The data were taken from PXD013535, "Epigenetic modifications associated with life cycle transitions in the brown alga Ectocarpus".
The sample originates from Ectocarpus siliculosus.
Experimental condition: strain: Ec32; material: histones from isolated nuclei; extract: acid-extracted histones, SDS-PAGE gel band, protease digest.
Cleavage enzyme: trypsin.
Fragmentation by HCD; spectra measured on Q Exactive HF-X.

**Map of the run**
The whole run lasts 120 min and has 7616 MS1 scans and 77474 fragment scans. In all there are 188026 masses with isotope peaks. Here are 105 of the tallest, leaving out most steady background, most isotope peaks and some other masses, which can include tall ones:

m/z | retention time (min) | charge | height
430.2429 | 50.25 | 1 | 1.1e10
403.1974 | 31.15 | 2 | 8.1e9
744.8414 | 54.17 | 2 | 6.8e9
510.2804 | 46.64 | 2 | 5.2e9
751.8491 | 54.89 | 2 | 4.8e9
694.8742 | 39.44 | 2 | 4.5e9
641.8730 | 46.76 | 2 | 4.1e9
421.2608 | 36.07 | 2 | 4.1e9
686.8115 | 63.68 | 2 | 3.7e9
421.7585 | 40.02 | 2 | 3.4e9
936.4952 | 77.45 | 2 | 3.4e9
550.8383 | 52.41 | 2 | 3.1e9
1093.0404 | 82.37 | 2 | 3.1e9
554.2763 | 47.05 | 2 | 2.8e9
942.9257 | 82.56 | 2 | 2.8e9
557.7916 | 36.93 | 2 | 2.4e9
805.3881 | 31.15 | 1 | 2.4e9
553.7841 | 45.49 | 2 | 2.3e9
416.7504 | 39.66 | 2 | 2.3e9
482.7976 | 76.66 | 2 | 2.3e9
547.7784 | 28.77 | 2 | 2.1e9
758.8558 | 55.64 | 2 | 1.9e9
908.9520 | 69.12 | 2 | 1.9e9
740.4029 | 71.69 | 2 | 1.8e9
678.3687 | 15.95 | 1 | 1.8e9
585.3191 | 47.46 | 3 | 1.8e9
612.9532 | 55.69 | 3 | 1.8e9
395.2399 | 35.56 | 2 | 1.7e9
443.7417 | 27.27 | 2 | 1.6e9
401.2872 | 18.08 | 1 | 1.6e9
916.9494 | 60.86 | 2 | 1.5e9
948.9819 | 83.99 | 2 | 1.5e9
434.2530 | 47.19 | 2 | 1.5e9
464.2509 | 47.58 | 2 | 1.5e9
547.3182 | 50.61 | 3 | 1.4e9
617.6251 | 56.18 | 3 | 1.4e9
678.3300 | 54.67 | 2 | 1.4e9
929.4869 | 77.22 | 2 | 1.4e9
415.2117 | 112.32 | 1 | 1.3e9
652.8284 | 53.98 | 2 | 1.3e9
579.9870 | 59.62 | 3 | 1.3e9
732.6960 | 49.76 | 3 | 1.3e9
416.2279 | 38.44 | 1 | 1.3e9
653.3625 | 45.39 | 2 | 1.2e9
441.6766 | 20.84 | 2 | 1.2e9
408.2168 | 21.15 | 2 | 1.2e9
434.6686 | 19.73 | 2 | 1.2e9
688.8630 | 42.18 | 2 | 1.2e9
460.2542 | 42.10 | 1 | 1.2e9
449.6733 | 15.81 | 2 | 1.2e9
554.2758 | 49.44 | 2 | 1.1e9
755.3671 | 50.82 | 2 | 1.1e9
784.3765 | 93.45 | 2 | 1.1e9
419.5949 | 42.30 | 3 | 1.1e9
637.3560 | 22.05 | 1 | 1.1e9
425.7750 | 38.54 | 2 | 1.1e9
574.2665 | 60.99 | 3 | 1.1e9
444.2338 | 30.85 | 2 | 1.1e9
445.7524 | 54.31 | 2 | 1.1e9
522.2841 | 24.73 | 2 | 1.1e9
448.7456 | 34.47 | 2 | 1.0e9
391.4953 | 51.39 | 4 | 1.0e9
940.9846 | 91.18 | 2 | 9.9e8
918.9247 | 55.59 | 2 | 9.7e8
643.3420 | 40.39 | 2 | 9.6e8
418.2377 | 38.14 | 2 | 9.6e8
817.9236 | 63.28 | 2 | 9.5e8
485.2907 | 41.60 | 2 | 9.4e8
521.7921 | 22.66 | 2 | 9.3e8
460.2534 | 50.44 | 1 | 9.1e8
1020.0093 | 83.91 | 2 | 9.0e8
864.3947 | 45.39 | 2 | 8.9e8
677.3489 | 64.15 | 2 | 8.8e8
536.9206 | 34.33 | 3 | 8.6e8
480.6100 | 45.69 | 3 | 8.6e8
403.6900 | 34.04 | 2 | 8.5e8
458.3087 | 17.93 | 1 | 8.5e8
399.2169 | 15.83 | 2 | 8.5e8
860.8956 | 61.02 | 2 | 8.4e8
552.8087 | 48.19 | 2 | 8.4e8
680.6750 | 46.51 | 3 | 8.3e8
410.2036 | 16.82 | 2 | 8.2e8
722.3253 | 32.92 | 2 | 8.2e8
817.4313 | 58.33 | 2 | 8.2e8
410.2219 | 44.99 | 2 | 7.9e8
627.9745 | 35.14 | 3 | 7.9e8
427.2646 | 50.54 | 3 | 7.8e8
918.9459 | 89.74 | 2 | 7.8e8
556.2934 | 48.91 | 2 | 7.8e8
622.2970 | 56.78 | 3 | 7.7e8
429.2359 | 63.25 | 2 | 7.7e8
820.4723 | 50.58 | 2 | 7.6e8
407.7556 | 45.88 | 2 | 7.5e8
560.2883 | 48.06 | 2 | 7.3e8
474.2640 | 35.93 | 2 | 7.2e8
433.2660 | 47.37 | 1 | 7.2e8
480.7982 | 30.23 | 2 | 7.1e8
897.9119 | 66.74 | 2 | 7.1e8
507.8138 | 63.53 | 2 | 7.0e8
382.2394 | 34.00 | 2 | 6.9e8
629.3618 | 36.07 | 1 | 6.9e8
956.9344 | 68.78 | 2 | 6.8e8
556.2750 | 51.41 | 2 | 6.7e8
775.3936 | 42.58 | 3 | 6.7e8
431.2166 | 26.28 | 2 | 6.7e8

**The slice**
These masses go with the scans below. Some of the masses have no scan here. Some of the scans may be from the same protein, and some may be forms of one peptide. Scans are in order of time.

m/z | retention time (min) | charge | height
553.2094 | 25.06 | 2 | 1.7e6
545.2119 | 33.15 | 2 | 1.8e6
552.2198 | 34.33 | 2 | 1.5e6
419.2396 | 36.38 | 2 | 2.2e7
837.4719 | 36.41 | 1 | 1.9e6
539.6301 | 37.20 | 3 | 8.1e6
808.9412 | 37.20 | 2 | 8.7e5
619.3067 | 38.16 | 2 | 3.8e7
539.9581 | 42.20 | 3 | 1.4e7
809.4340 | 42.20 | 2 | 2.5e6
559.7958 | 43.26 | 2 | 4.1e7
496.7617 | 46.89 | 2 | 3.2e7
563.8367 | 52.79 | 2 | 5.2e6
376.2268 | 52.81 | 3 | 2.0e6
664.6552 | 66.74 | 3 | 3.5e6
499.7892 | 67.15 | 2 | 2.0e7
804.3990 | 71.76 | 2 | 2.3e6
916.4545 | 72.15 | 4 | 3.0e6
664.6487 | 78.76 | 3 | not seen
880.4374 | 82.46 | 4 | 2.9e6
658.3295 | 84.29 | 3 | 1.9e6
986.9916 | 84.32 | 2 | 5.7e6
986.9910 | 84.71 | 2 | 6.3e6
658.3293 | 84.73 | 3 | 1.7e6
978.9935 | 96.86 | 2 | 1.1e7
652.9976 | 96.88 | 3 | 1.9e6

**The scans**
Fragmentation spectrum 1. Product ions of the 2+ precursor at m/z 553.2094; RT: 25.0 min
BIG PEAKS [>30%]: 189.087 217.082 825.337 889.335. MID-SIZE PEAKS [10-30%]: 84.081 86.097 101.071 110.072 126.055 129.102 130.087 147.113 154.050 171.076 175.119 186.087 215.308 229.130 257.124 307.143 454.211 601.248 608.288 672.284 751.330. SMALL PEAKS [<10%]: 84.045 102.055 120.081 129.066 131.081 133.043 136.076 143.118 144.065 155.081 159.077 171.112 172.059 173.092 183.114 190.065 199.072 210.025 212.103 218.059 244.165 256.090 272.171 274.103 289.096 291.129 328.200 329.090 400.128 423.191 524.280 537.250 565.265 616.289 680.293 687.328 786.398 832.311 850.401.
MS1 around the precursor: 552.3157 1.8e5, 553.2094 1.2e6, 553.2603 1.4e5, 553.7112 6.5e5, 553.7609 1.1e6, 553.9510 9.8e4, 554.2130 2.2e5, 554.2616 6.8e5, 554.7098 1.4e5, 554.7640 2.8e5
Candidate: SEGC[Carbamidomethyl]AM[Oxidation]FC[Carbamidomethyl]K (99%)
From: 60S acidic ribosomal protein P1 (Esi_0039_0064, D7FZX8)
Ion assignments: y1 147.113, y2 307.143, y3 454.211, y4 601.248, y5 672.284, y6 832.311, y7 889.335, b2 217.082, b3 274.103, y1-H2O 129.102, y1-NH3 130.087, y4-CH4SO 537.250, y5-CH4SO 608.288, y7-CH4SO 825.337, b2-H2O 199.072, b3-H2O 256.090, a2 189.087, int GC[Carbamidomethyl]-CO 190.065, int GC[Carbamidomethyl] 218.059, int GC[Carbamidomethyl]A 289.096, immonium E-H2O 84.045, immonium K-NH3 84.081, immonium E 102.055, immonium F 120.081, immonium C(cam) 133.043
Apparently also in the isolation window: GAGAVADAAM[Oxidation]EK (2+), giving b2 129.066, b3 186.087, b4 257.124, y3 423.191, y5 565.265, y6 680.293, y7 751.330, y8 850.401

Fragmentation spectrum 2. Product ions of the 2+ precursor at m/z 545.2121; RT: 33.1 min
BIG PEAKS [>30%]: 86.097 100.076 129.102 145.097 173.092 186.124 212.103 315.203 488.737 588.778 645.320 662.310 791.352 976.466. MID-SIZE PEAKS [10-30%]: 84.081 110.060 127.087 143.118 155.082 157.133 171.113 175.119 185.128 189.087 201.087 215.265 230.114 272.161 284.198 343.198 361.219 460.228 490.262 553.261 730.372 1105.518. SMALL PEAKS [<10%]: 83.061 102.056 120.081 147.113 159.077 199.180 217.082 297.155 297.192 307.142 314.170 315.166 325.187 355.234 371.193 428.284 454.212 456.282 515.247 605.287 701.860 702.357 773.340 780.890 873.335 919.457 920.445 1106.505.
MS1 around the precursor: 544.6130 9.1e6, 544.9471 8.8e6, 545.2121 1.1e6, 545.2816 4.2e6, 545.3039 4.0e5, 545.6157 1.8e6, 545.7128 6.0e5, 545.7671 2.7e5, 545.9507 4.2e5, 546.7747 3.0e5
Against scan 1, this peptide measures about 15.99 Da lighter. Recurring here: that scan's b2, y1, y2 and y3. Moved by the same mass: that scan's y7 to 873.335.
Candidate: SEGC[Carbamidomethyl]AMFC[Carbamidomethyl]K (90%)
From: 60S acidic ribosomal protein P1 (Esi_0039_0064, D7FZX8)
Ion assignments: y1 147.113, y2 307.142, y3 454.212, y7 873.335, b2 217.082, y1-H2O 129.102, a2 189.087, immonium K-NH3 84.081, immonium E 102.056, immonium F 120.081

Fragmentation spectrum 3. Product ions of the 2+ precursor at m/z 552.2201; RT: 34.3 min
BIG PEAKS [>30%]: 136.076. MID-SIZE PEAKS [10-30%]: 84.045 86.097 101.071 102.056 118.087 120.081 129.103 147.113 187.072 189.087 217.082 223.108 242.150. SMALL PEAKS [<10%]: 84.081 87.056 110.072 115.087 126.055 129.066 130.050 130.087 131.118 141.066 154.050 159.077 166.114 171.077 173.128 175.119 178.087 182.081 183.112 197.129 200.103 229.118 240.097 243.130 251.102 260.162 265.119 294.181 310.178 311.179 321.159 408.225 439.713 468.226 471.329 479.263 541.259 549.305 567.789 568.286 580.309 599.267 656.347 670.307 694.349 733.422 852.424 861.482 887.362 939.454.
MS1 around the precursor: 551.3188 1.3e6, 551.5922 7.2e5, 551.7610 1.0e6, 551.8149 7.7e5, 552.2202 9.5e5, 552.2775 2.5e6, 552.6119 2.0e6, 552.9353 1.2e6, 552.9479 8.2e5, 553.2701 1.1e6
Against scan 2, the neutral mass is about 14.02 Da heavier. Recurring here: that scan's b2 and y1. Shifted by that mass: that scan's y2 to 321.159, y3 to 468.226, y7 to 887.362.
Candidate: SEGC[Carbamidomethyl]AMFC[Propionamide]K (75%)
From: 60S acidic ribosomal protein P1 (Esi_0039_0064, D7FZX8), if the peptide is right
Ion assignments: y1 147.113, y2 321.159, y3 468.226, y4 599.267, y5 670.307, y7 887.362, b2 217.082, y1-H2O 129.103, y1-NH3 130.087, a2 189.087, immonium E-H2O 84.045, immonium K-NH3 84.081, immonium E 102.056, immonium F 120.081

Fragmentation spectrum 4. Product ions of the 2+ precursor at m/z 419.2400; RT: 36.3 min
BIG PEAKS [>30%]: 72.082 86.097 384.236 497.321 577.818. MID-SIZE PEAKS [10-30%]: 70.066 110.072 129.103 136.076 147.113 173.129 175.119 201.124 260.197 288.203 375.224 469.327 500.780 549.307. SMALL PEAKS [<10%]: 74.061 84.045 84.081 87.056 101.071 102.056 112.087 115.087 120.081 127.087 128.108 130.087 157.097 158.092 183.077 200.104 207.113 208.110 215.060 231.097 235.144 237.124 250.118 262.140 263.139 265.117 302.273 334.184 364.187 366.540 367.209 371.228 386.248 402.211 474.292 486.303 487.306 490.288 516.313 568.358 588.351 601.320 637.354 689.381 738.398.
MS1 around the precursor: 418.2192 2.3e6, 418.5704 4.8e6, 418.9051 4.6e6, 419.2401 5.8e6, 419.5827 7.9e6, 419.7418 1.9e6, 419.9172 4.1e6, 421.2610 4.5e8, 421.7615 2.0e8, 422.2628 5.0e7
Candidate: VTYVLDK (99%)
From: thioredoxin-dependent peroxiredoxin (Esi_0254_0022, D8LJF6)
Ion assignments: y1 147.113, y2 262.140, y3 375.224, y4 474.292, y5 637.354, y6 738.398, b2 201.124, b3 364.187, y1-H2O 129.103, y1-NH3 130.087, a2 173.129, immonium V 72.082, immonium T 74.061, immonium K-NH3 84.081, immonium L/I 86.097, immonium Y 136.076
Apparently also in the isolation window: RLNIAAQTELK (3+), giving y2 260.197, b3 384.236, y4 490.288, b4 497.321, b5 568.358, y6 689.381

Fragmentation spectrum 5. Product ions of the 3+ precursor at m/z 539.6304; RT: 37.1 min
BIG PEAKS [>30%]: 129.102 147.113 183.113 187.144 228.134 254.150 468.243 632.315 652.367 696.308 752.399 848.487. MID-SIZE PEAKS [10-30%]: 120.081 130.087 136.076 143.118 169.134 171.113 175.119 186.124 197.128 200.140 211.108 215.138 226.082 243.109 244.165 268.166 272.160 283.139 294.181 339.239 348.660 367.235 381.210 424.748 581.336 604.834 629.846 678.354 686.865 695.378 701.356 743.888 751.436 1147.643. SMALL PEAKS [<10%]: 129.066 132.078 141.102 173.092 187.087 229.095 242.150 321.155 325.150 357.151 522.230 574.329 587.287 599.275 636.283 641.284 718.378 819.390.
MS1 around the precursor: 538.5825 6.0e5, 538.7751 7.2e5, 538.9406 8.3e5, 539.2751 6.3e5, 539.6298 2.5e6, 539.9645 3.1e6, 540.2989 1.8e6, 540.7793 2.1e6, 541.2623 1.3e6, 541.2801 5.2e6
Candidate: LNNQNGKPVALSSFK (99%)
From: thioredoxin-dependent peroxiredoxin (Esi_0254_0022, D8LJF6)
Ion assignments: y1 147.113, y2 294.181, y3 381.210, y4 468.243, y6 652.367, y7 751.436, y8 848.487, y8++ 424.748, y11 1147.643, y11++ 574.329, y13++ 695.378, y14++ 752.399, b2 228.134, y1-H2O 129.102, y1-NH3 130.087, y12-NH3++ 629.846, y13-NH3++ 686.865, y14-NH3++ 743.888, b2-NH3 211.108, b3-NH3 325.150, a2 200.140, int VA-CO 143.118, int PV-CO 169.134, int VA 171.113, int GK 186.124, int PV 197.128, int NN 229.095, int NQ 243.109, int ALS-H2O 254.150, int PVA 268.166, int ALS 272.160, int NNQ 357.151, immonium F 120.081

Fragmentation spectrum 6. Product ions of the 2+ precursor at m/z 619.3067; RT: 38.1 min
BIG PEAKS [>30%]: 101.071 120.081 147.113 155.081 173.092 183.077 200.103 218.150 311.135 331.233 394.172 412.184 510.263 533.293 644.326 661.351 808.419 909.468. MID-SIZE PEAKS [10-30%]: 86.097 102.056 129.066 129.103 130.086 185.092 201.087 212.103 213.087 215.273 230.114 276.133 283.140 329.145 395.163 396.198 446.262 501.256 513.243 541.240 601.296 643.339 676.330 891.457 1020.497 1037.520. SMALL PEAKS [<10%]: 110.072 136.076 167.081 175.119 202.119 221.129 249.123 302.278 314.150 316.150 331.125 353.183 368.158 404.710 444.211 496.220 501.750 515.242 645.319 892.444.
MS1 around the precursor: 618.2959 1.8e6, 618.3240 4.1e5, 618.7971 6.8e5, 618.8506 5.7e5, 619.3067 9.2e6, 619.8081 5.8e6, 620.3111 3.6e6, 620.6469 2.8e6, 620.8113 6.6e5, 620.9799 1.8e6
Candidate: EAQTFQSDLAK (99%)
From: thioredoxin-dependent peroxiredoxin (Esi_0254_0022, D8LJF6)
Ion assignments: y1 147.113, y2 218.150, y3 331.233, y4 446.262, y5 533.293, y6 661.351, y7 808.419, y7++ 404.710, y8 909.468, y9 1037.520, b2 201.087, b3 329.145, y1-H2O 129.103, y1-NH3 130.086, y6-H2O 643.339, y6-NH3 644.326, y7-NH3++ 396.198, y8-H2O 891.457, y8-NH3 892.444, y9-NH3 1020.497, y9-H2O++ 510.263, b2-H2O 183.077, b3-H2O 311.135, b4-H2O 412.184, a1 102.056, a2 173.092, int AQ 200.103, int QT-CO 202.119, int QT-H2O 212.103, int TF-CO 221.129, int QT 230.114, int TF 249.123, int FQ 276.133, int SDL 316.150, int QSD 331.125, int QSDL 444.211, immonium L/I 86.097, immonium Q 101.071, immonium F 120.081

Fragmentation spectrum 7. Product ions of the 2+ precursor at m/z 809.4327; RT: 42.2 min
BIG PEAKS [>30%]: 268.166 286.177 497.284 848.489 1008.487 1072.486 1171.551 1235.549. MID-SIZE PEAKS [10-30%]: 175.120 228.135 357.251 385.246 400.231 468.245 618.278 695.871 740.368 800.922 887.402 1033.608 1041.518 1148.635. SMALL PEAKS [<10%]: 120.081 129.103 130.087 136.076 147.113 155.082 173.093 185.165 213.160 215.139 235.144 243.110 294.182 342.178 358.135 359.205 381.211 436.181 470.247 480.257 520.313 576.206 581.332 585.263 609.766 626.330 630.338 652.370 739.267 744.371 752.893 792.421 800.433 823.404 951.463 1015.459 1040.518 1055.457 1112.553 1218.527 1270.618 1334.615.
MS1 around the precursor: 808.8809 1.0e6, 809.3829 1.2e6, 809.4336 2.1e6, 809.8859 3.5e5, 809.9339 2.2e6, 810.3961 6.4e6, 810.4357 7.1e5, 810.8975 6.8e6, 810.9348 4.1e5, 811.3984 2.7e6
Compared with scan 5, this peptide measures about 0.98 Da heavier. Recurring here: scan 5's b2, y1, y2, y3, y4, y6 and y8. Shifted by that mass, divided by the ion's charge: that scan's y11 to 1148.635, y13++ to 695.871, y14++ to 752.893.
Candidate: LNNQN[Deamidated]GKPVALSSFK (99%)
From: thioredoxin-dependent peroxiredoxin (Esi_0254_0022, D8LJF6)
Ion assignments: y1 147.113, y2 294.182, y3 381.211, y4 468.245, y5 581.332, y6 652.370, y8 848.489, y10 1033.608, y11 1148.635, y13++ 695.871, y14++ 752.893, b2 228.135, b3 342.178, b5 585.263, y1-H2O 129.103, y1-NH3 130.087, y12-NH3++ 630.338, precursor-H2O++ 800.433, precursor-NH3++ 800.922, int PVA 268.166, int NQN[Deamidated] 358.135, immonium F 120.081

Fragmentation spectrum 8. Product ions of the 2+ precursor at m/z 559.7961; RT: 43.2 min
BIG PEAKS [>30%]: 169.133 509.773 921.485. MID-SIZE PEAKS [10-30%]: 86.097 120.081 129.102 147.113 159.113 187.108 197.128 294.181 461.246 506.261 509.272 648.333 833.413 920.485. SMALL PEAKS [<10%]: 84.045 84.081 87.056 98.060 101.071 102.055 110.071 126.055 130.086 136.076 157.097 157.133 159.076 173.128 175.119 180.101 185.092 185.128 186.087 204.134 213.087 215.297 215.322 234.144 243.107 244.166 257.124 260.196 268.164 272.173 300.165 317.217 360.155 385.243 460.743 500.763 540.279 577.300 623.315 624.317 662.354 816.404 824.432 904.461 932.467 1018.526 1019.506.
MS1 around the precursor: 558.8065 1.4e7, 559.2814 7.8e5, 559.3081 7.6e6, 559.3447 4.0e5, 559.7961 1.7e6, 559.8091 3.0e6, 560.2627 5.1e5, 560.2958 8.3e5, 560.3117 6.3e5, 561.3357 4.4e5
Candidate: VSVGQAAPDFK (99%)
From: thioredoxin-dependent peroxiredoxin (Esi_0254_0022, D8LJF6)
Ion assignments: y1 147.113, y2 294.181, y4 506.261, y5 577.300, y6 648.333, y8 833.413, y10 1019.506, b2 187.108, y1-H2O 129.102, y1-NH3 130.086, b3-H2O 268.164, a2 159.113, int GQA 257.124, int PDF 360.155, immonium Q-NH3 84.045, immonium K-NH3 84.081, immonium Q 101.071, immonium F 120.081

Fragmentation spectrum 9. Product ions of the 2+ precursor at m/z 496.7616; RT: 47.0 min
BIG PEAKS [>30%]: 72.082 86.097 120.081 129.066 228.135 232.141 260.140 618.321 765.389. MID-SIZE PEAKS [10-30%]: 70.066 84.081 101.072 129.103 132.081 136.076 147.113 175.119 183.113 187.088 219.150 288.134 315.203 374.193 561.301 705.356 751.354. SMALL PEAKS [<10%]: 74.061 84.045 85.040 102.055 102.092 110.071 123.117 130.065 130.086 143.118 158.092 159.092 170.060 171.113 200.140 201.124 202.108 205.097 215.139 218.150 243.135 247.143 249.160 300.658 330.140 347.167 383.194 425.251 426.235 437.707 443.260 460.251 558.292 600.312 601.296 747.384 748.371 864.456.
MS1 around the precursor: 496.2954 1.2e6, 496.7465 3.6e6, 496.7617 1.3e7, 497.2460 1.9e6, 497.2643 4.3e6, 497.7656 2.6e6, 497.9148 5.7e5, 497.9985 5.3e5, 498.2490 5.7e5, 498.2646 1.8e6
Candidate: GAVFGTIDGR (99%)
From: thioredoxin-dependent peroxiredoxin (Esi_0254_0022, D8LJF6)
Ion assignments: y1 175.119, y2 232.141, y3 347.167, y4 460.251, y5 561.301, y6 618.321, y7 765.389, y7++ 383.194, y8 864.456, b2 129.066, b3 228.135, y1-NH3 158.092, y3-NH3 330.140, y6-H2O 600.312, y6-NH3 601.296, y6-H2O++ 300.658, y7-H2O 747.384, y7-H2O++ 374.193, a2 101.072, a3 200.140, int AV-CO 143.118, int AV 171.113, int FG 205.097, int TI 215.139, int VF-CO 219.150, int VF 247.143, immonium V 72.082, immonium T 74.061, immonium L/I 86.097, immonium F 120.081
Apparently also in the isolation window: TWFDQPAK (2+), giving y1 147.113, y2 218.150, b2 288.134, y3 315.203, y4 443.260, y5 558.292, y6 705.356

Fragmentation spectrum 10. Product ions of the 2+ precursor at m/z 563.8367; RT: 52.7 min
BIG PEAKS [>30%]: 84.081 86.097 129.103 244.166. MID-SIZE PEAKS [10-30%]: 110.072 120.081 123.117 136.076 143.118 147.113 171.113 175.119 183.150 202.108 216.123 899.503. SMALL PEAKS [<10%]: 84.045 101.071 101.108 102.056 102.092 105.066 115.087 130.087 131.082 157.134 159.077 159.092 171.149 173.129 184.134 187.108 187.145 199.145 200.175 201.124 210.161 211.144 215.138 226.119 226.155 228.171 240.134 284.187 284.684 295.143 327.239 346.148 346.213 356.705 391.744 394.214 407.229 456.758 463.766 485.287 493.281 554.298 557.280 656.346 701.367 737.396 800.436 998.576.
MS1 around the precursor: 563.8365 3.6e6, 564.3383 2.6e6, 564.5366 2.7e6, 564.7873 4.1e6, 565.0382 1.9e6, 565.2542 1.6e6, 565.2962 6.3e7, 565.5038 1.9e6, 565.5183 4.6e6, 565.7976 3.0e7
Candidate: KVVVFFYPK (99%)
From: thioredoxin-dependent peroxiredoxin (Esi_0254_0022, D8LJF6)
Ion assignments: y1 147.113, y2 244.166, y3 407.229, y4 554.298, y5 701.367, y6 800.436, y7 899.503, y8 998.576, b2 228.171, b3 327.239, y1-H2O 129.103, y1-NH3 130.087, y2-H2O 226.155, b2-H2O 210.161, b2-NH3 211.144, a1 101.108, a2 200.175, int VVF 346.213, int VFF 394.214, int VVFF 493.281, int VFFY 557.280, immonium K-NH3 84.081, immonium F 120.081, immonium Y 136.076

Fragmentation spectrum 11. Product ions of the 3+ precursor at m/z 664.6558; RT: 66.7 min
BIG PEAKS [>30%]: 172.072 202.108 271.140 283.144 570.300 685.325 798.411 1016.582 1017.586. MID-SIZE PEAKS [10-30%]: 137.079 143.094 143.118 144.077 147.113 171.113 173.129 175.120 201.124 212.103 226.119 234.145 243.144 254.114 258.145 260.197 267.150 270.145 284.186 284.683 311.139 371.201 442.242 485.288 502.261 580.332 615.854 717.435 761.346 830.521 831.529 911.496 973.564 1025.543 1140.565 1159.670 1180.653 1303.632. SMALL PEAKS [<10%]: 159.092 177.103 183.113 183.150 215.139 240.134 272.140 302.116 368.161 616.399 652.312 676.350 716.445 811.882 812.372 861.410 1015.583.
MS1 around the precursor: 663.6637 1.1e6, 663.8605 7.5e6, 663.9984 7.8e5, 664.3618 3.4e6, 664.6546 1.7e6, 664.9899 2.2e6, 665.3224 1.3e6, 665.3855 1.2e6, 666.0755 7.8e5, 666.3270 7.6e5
Candidate: NGVVTSMYDNLLDGAAHSK (99%)
From: thioredoxin-dependent peroxiredoxin (Esi_0254_0022, D8LJF6)
Ion assignments: y1 147.113, y2 234.145, y3 371.201, y4 442.242, y6 570.300, y7 685.325, y8 798.411, y9 911.496, y10 1025.543, y11 1140.565, y12 1303.632, y12++ 652.312, y15++ 811.882, y16++ 861.410, b2 172.072, b3 271.140, y3-H2O++ 177.103, b3-NH3 254.114, a2 144.077, a3 243.144, int VT-CO 173.129, int VT-H2O 183.113, int VT 201.124

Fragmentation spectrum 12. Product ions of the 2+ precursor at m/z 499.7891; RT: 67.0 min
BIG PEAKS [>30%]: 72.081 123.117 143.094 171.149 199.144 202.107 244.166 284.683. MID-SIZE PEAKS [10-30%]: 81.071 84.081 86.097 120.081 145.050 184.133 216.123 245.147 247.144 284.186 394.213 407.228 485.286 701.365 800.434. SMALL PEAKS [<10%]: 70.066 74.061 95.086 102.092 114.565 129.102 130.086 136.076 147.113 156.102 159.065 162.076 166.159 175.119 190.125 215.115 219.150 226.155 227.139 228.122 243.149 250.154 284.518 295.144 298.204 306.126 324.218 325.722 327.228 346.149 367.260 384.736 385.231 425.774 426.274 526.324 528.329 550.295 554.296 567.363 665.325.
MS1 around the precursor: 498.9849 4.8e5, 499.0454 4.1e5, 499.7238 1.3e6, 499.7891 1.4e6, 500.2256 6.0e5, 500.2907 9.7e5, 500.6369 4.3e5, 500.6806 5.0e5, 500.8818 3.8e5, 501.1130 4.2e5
Relative to scan 10, the neutral mass is about 128.10 Da lighter. Shared peaks include that scan's y1, y2, y3, y4, y5 and y6. Moved by the same mass: that scan's b3 to 199.144 (b2 here).
Candidate: VVVFFYPK (99%)
From: thioredoxin-dependent peroxiredoxin (Esi_0254_0022, D8LJF6)
Ion assignments: y1 147.113, y2 244.166, y3 407.228, y4 554.296, y5 701.365, y6 800.434, b2 199.144, y1-H2O 129.102, y1-NH3 130.086, y2-H2O 226.155, y2-NH3 227.139, a2 171.149, int VFF 394.213, immonium P 70.066, immonium V 72.081, immonium K-NH3 84.081, immonium F 120.081, immonium Y 136.076

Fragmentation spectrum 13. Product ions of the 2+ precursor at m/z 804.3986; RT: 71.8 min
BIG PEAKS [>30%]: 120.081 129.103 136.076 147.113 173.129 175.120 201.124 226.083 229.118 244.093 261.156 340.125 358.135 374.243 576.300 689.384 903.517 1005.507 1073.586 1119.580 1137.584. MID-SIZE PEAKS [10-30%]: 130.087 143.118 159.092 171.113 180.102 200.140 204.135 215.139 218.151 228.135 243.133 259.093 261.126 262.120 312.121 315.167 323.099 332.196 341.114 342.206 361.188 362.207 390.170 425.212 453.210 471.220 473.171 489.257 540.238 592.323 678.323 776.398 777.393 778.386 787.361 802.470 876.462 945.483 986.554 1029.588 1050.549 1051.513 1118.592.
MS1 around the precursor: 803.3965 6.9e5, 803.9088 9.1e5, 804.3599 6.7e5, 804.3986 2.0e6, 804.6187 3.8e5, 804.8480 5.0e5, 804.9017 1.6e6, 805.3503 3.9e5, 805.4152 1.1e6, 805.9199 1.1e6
Candidate: ENNLSM[Oxidation]TLLSDIGGK (99%)
From: thioredoxin-dependent peroxiredoxin (Esi_0254_0022, D8LJF6)
Ion assignments: y1 147.113, y2 204.135, y3 261.156, y4 374.243, y6 576.300, y7 689.384, y8 802.470, y9 903.517, y10 1050.549, y11 1137.584, b2 244.093, b3 358.135, b4 471.220, y1-H2O 129.103, y1-NH3 130.087, y10-CH4SO 986.554, y11-CH4SO 1073.586, y11-H2O 1119.580, b2-H2O 226.083, b3-H2O 340.125, b4-H2O 453.210, b5-H2O 540.238, int IG-CO 143.118, int IG 171.113, int LS-CO 173.129, int NL-CO 200.140, int LS 201.124, int TL 215.139, int NL 228.135, int DI 229.118, int NLS 315.167

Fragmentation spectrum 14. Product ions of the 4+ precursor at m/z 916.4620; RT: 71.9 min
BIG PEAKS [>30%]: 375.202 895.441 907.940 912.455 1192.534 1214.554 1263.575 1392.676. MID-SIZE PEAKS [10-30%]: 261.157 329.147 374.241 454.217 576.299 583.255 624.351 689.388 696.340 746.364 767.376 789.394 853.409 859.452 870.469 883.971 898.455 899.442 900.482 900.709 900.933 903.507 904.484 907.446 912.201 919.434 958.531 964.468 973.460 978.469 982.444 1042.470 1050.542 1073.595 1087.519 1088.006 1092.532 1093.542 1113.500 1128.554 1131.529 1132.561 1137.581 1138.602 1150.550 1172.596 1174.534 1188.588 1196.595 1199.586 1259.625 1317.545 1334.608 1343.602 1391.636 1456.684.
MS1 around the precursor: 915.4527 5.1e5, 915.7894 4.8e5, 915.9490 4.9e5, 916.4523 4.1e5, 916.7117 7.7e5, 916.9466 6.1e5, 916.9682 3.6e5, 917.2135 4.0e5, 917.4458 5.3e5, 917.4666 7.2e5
Compared with scan 13, the neutral mass is about 2055.04 Da heavier. Shared peaks include that scan's y3, y4, y6, y7, y9, y10 and y11.
Candidate: KAGAEVIGISSDADHTEFVKENNLSM[Oxidation]TLLSDIGGK (60%)
From: thioredoxin-dependent peroxiredoxin (Esi_0254_0022, D8LJF6), if the peptide is right
Ion assignments: y3 261.157, y4 374.241, y6 576.299, y7 689.388, y9 903.507, y10 1050.542, y11 1137.581, b19++ 964.468, y16-H2O++ 859.452, y23-NH3++ 1259.625, precursor-NH3++++ 912.201, precursor-NH3++++ isotope 912.455

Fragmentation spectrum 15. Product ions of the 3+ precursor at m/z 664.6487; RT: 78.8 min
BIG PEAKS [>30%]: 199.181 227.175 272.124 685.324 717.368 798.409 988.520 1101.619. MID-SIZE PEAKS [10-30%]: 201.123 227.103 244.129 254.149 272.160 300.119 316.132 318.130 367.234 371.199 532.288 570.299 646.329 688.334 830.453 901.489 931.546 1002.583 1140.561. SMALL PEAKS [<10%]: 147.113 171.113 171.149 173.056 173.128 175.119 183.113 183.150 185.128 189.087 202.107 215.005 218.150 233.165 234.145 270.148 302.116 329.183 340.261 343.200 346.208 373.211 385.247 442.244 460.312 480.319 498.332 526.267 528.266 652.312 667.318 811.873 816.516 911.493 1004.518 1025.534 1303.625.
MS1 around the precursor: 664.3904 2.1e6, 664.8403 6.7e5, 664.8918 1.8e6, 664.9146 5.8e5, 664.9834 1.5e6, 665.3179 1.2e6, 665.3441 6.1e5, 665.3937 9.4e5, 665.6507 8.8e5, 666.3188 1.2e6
Same precursor as scan 11, but 12 min later. The peaks in common include scan 11's y7, y8, y9, y10, y11, y12, y12++ and y15++.
Candidate: NGVVTSMYDNLLDGAAHSK (90%)
From: thioredoxin-dependent peroxiredoxin (Esi_0254_0022, D8LJF6)
Ion assignments: y1 147.113, y2 234.145, y3 371.199, y4 442.244, y6 570.299, y7 685.324, y8 798.409, y9 911.493, y10 1025.534, y11 1140.561, y12 1303.625, y12++ 652.312, y15++ 811.873, y7-H2O 667.318

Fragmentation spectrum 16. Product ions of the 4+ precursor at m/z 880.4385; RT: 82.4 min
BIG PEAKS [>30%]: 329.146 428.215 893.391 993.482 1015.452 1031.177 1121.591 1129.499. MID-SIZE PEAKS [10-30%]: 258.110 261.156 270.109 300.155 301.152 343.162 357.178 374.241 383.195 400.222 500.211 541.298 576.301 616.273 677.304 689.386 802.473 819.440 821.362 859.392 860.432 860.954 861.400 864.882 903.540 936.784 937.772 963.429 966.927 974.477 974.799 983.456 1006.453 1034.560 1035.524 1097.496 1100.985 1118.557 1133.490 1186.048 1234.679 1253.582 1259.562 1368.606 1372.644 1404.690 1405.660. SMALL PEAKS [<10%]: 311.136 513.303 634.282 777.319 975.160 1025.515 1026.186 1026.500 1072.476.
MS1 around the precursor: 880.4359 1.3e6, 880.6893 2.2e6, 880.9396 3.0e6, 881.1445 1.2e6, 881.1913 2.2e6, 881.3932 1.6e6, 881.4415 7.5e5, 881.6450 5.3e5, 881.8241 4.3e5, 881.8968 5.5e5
Compared with scan 13, this peptide measures about 1910.94 Da heavier. Shared peaks include scan 13's y3, y4, y6, y7 and y8.
Candidate: AGAEVIGISSDADHTEFVKENNLSMTLLSDIGGK (90%)
From: thioredoxin-dependent peroxiredoxin (Esi_0254_0022, D8LJF6)
Ion assignments: y3 261.156, y4 374.241, y6 576.301, y7 689.386, y8 802.473, y10 1034.560, y11 1121.591, y12 1234.679, y26++ 1404.690, y26+++ 936.784, y27+++ 974.477, y28+++ 993.482, y29+++ 1031.177, b4 329.146, b5 428.215, b6 541.298, b4-H2O 311.136, a4 301.152, a5 400.222, a6 513.303, int GAE 258.110, int AEV 300.155, int GAEV 357.178
Apparently also in the isolation window: NVEGSFPGDFTLGGNPFGSSWDAM[Oxidation]SEETQASKR (4+), giving b3 343.162, b6 634.282, y11 1253.582, y12 1368.606

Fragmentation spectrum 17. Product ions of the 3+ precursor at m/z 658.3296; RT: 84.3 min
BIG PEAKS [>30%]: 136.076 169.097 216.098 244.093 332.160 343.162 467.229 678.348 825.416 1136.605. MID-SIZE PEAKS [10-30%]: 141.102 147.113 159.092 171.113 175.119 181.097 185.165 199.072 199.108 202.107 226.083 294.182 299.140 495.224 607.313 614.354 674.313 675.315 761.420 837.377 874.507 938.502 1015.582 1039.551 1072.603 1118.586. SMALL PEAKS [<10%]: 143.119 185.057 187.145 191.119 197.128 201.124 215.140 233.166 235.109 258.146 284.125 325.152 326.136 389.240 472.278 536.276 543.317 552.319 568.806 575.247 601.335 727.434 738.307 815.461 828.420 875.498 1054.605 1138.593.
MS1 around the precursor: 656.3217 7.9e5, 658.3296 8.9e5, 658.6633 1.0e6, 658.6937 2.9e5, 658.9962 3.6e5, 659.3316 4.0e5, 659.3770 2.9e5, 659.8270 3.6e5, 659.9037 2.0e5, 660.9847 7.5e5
Candidate: NEVPAYYPTLFAAM[Oxidation]LEK (99%)
From: 60S acidic ribosomal protein P1 (Esi_0039_0064, D7FZX8)
Ion assignments: y1 147.113, y3 389.240, y4 536.276, y5 607.313, y6 678.348, y7 825.416, y8 938.502, y9 1039.551, y10 1136.605, y10++ 568.806, b2 244.093, b3 343.162, b6 674.313, b7 837.377, y2-H2O 258.146, y4-CH4SO 472.278, y5-CH4SO 543.317, y6-CH4SO 614.354, y7-CH4SO 761.420, y8-CH4SO 874.507, y10-CH4SO 1072.603, y10-H2O 1118.586, b2-H2O 226.083, b3-H2O 325.152, b3-NH3 326.136, a2 216.098, int PA-CO 141.102, int PA 169.097, int PT-CO 171.113, int PT-H2O 181.097, int TL-CO 187.145, int VP 197.128, int PT 199.108, int TL 215.140, int AY 235.109, int PAY 332.160, int PAYY 495.224, int PTLFAA 601.335, immonium Y 136.076

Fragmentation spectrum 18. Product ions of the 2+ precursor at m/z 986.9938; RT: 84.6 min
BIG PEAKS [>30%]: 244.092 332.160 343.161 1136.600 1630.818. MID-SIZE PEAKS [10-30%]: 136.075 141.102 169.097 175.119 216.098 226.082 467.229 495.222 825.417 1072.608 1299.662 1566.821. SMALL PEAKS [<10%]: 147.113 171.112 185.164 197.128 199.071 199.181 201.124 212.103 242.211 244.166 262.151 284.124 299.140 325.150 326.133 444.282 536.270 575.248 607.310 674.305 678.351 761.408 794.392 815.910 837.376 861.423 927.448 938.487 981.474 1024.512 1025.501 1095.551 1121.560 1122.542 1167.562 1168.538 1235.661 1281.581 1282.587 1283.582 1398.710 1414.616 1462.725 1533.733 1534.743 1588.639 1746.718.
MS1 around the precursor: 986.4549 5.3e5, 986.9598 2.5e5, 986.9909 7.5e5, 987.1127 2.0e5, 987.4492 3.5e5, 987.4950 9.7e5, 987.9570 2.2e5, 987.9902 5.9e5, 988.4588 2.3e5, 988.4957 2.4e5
Same neutral mass as scan 17, in a different charge state and at about the same time. Shared peaks include that scan's b3, b7, y1, y4, y5, y6, y7 and y10.
Candidate: NEVPAYYPTLFAAM[Oxidation]LEK (99%)
From: 60S acidic ribosomal protein P1 (Esi_0039_0064, D7FZX8)
Ion assignments: y1 147.113, y4 536.270, y5 607.310, y6 678.351, y7 825.417, y10 1136.600, y11 1299.662, y12 1462.725, y14 1630.818, y14++ 815.910, b2 244.092, b3 343.161, b7 837.376, y10-CH4SO 1072.608, y11-CH4SO 1235.661, y14-CH4SO 1566.821, b2-H2O 226.082, b3-H2O 325.150, b3-NH3 326.133, a2 216.098, int PA-CO 141.102, int PA 169.097, int VP 197.128, int PAY 332.160, int PAYY 495.222, immonium Y 136.075

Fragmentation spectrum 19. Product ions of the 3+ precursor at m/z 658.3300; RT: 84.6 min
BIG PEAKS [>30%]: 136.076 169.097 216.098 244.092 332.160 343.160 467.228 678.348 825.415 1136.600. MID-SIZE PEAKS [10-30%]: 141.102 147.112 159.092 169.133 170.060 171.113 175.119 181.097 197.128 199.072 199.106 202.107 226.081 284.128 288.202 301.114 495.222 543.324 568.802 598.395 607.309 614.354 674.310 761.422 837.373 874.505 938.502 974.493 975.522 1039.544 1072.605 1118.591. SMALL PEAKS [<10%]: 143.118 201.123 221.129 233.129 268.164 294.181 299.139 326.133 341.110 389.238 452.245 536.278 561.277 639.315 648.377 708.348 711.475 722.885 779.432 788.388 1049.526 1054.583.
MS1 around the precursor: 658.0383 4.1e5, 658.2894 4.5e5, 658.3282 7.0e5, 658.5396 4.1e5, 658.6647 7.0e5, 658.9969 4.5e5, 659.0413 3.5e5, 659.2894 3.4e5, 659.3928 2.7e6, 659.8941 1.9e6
Same precursor as scan 17 and at about the same time. The peaks in common include scan 17's y4, y5, y6, y7, y8, y9, y10 and y10++.
Candidate: NEVPAYYPTLFAAM[Oxidation]LEK (99%)
From: 60S acidic ribosomal protein P1 (Esi_0039_0064, D7FZX8)
Ion assignments: y1 147.112, y3 389.238, y4 536.278, y5 607.309, y6 678.348, y7 825.415, y8 938.502, y9 1039.544, y10 1136.600, y10++ 568.802, b2 244.092, b3 343.160, b6 674.310, b7 837.373, y7-CH4SO 761.422, y8-CH4SO 874.505, y10-CH4SO 1072.605, y10-H2O 1118.591, b2-H2O 226.081, b3-NH3 326.133, a2 216.098, int PA-CO 141.102, int PA 169.097, int VP-CO 169.133, int PT-CO 171.113, int PT-H2O 181.097, int VP 197.128, int PT 199.106, int VPA 268.164, int PAY 332.160, int PAYY 495.222, immonium Y 136.076

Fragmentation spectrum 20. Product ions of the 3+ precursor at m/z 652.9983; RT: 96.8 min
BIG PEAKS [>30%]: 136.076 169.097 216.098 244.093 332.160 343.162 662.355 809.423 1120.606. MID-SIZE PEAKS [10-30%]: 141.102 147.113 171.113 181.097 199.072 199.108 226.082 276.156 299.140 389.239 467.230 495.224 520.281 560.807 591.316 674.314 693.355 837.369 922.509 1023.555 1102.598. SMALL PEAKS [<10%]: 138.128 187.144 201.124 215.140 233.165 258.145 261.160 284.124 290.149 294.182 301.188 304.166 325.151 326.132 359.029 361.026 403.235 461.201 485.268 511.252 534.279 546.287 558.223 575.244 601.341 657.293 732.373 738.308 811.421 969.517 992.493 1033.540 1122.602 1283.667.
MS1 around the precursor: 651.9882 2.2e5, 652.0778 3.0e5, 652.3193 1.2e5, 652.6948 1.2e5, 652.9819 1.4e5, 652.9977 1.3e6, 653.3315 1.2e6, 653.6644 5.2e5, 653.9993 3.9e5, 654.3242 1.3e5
Against scan 17, the neutral mass is about 15.99 Da lighter. Recurring here: that scan's b2, b3, b6, y1 and y3. Shifted by that mass: that scan's y4 to 520.281, y5 to 591.316, y6 to 662.355, y7 to 809.423, y8 to 922.509.
Candidate: NEVPAYYPTLFAAMLEK (99%)
From: 60S acidic ribosomal protein P1 (Esi_0039_0064, D7FZX8)
Ion assignments: y1 147.113, y2 276.156, y3 389.239, y4 520.281, y5 591.316, y6 662.355, y7 809.423, y8 922.509, y9 1023.555, y10 1120.606, y10++ 560.807, y11 1283.667, b2 244.093, b3 343.162, b5 511.252, b6 674.314, y2-H2O 258.145, y10-H2O 1102.598, b2-H2O 226.082, b3-H2O 325.151, b3-NH3 326.132, b6-NH3 657.293, a2 216.098, int PA-CO 141.102, int PA 169.097, int PT-CO 171.113, int PT-H2O 181.097, int TL-CO 187.144, int PT 199.108, int TL 215.140, int LF-CO 233.165, int LF 261.160, int FAA 290.149, int PAY 332.160, int LFAA 403.235, int PAYY 495.224, immonium Y 136.076

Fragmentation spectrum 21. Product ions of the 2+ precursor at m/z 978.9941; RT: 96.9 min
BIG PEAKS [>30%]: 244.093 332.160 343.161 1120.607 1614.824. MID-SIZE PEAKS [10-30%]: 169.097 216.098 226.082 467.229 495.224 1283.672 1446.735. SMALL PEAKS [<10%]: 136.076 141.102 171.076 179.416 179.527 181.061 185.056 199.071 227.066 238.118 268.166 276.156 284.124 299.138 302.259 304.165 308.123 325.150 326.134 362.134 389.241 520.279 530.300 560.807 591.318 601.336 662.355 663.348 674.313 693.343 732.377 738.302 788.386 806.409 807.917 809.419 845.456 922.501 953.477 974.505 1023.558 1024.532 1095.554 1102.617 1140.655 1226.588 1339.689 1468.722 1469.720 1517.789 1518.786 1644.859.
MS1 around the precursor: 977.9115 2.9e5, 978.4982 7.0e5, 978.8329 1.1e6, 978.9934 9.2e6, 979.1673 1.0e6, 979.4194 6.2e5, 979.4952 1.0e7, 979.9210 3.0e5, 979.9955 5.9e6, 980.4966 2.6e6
The same neutral mass as scan 20, at another charge and at about the same time. Recurring here: that scan's y5, y6, y7, y8, y9, y10, y10++ and y11.
Candidate: NEVPAYYPTLFAAMLEK (99%)
From: 60S acidic ribosomal protein P1 (Esi_0039_0064, D7FZX8)
Ion assignments: y2 276.156, y3 389.241, y4 520.279, y5 591.318, y6 662.355, y7 809.419, y8 922.501, y9 1023.558, y10 1120.607, y10++ 560.807, y11 1283.672, y12 1446.735, y14 1614.824, y14++ 807.917, b2 244.093, b3 343.161, b6 674.313, b2-H2O 226.082, b2-NH3 227.066, b3-H2O 325.150, b3-NH3 326.134, a2 216.098, int PA-CO 141.102, int PA 169.097, int VPA 268.166, int PAY 332.160, int PAYY 495.224, int PTLFA 530.300, int PTLFAA 601.336, immonium Y 136.076

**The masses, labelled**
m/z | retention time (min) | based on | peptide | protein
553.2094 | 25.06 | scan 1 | SEGC[Carbamidomethyl]AM[Oxidation]FC[Carbamidomethyl]K | 60S acidic ribosomal protein P1 (D7FZX8)
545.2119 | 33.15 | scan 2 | SEGC[Carbamidomethyl]AMFC[Carbamidomethyl]K | 60S acidic ribosomal protein P1 (D7FZX8)
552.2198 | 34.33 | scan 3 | SEGC[Carbamidomethyl]AMFC[Propionamide]K (uncertain) | 60S acidic ribosomal protein P1 (D7FZX8), if the peptide is right
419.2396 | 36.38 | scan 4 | VTYVLDK | thioredoxin-dependent peroxiredoxin (D8LJF6)
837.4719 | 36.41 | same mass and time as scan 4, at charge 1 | VTYVLDK | thioredoxin-dependent peroxiredoxin (D8LJF6)
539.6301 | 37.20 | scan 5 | LNNQNGKPVALSSFK | thioredoxin-dependent peroxiredoxin (D8LJF6)
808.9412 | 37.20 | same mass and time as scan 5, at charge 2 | LNNQNGKPVALSSFK | thioredoxin-dependent peroxiredoxin (D8LJF6)
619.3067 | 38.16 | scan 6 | EAQTFQSDLAK | thioredoxin-dependent peroxiredoxin (D8LJF6)
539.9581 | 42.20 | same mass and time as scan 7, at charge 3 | LNNQN[Deamidated]GKPVALSSFK | thioredoxin-dependent peroxiredoxin (D8LJF6)
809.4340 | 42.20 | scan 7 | LNNQN[Deamidated]GKPVALSSFK | thioredoxin-dependent peroxiredoxin (D8LJF6)
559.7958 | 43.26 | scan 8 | VSVGQAAPDFK | thioredoxin-dependent peroxiredoxin (D8LJF6)
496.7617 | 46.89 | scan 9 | GAVFGTIDGR | thioredoxin-dependent peroxiredoxin (D8LJF6)
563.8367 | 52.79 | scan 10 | KVVVFFYPK | thioredoxin-dependent peroxiredoxin (D8LJF6)
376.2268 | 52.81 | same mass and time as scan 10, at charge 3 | KVVVFFYPK | thioredoxin-dependent peroxiredoxin (D8LJF6)
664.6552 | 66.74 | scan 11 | NGVVTSMYDNLLDGAAHSK | thioredoxin-dependent peroxiredoxin (D8LJF6)
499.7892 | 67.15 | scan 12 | VVVFFYPK | thioredoxin-dependent peroxiredoxin (D8LJF6)
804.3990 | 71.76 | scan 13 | ENNLSM[Oxidation]TLLSDIGGK | thioredoxin-dependent peroxiredoxin (D8LJF6)
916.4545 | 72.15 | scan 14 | KAGAEVIGISSDADHTEFVKENNLSM[Oxidation]TLLSDIGGK (uncertain) | thioredoxin-dependent peroxiredoxin (D8LJF6), if the peptide is right
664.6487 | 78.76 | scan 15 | NGVVTSMYDNLLDGAAHSK | thioredoxin-dependent peroxiredoxin (D8LJF6)
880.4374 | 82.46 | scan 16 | AGAEVIGISSDADHTEFVKENNLSMTLLSDIGGK | thioredoxin-dependent peroxiredoxin (D8LJF6)
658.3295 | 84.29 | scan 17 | NEVPAYYPTLFAAM[Oxidation]LEK | 60S acidic ribosomal protein P1 (D7FZX8)
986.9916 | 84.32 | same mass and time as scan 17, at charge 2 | NEVPAYYPTLFAAM[Oxidation]LEK | 60S acidic ribosomal protein P1 (D7FZX8)
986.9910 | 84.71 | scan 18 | NEVPAYYPTLFAAM[Oxidation]LEK | 60S acidic ribosomal protein P1 (D7FZX8)
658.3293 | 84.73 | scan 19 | NEVPAYYPTLFAAM[Oxidation]LEK | 60S acidic ribosomal protein P1 (D7FZX8)
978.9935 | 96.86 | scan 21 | NEVPAYYPTLFAAMLEK | 60S acidic ribosomal protein P1 (D7FZX8)
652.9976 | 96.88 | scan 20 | NEVPAYYPTLFAAMLEK | 60S acidic ribosomal protein P1 (D7FZX8)

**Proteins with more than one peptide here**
- Scans 1, 2, 17, 18, 19, 20 and 21: 2 peptides of 60S acidic ribosomal protein P1 (Esi_0039_0064, D7FZX8). These scans cover residues 81-106 of its 160 residues. Scan 3 may belong here too.
- Scans 4, 5, 6, 7, 8, 9, 10, 11, 12, 13, 15 and 16: 10 peptides of thioredoxin-dependent peroxiredoxin (Esi_0254_0022, D8LJF6). These scans cover residues 2-27, 31-39, 48-58, 62-95 and 104-139 of its 147 residues. Scan 14 may belong here too.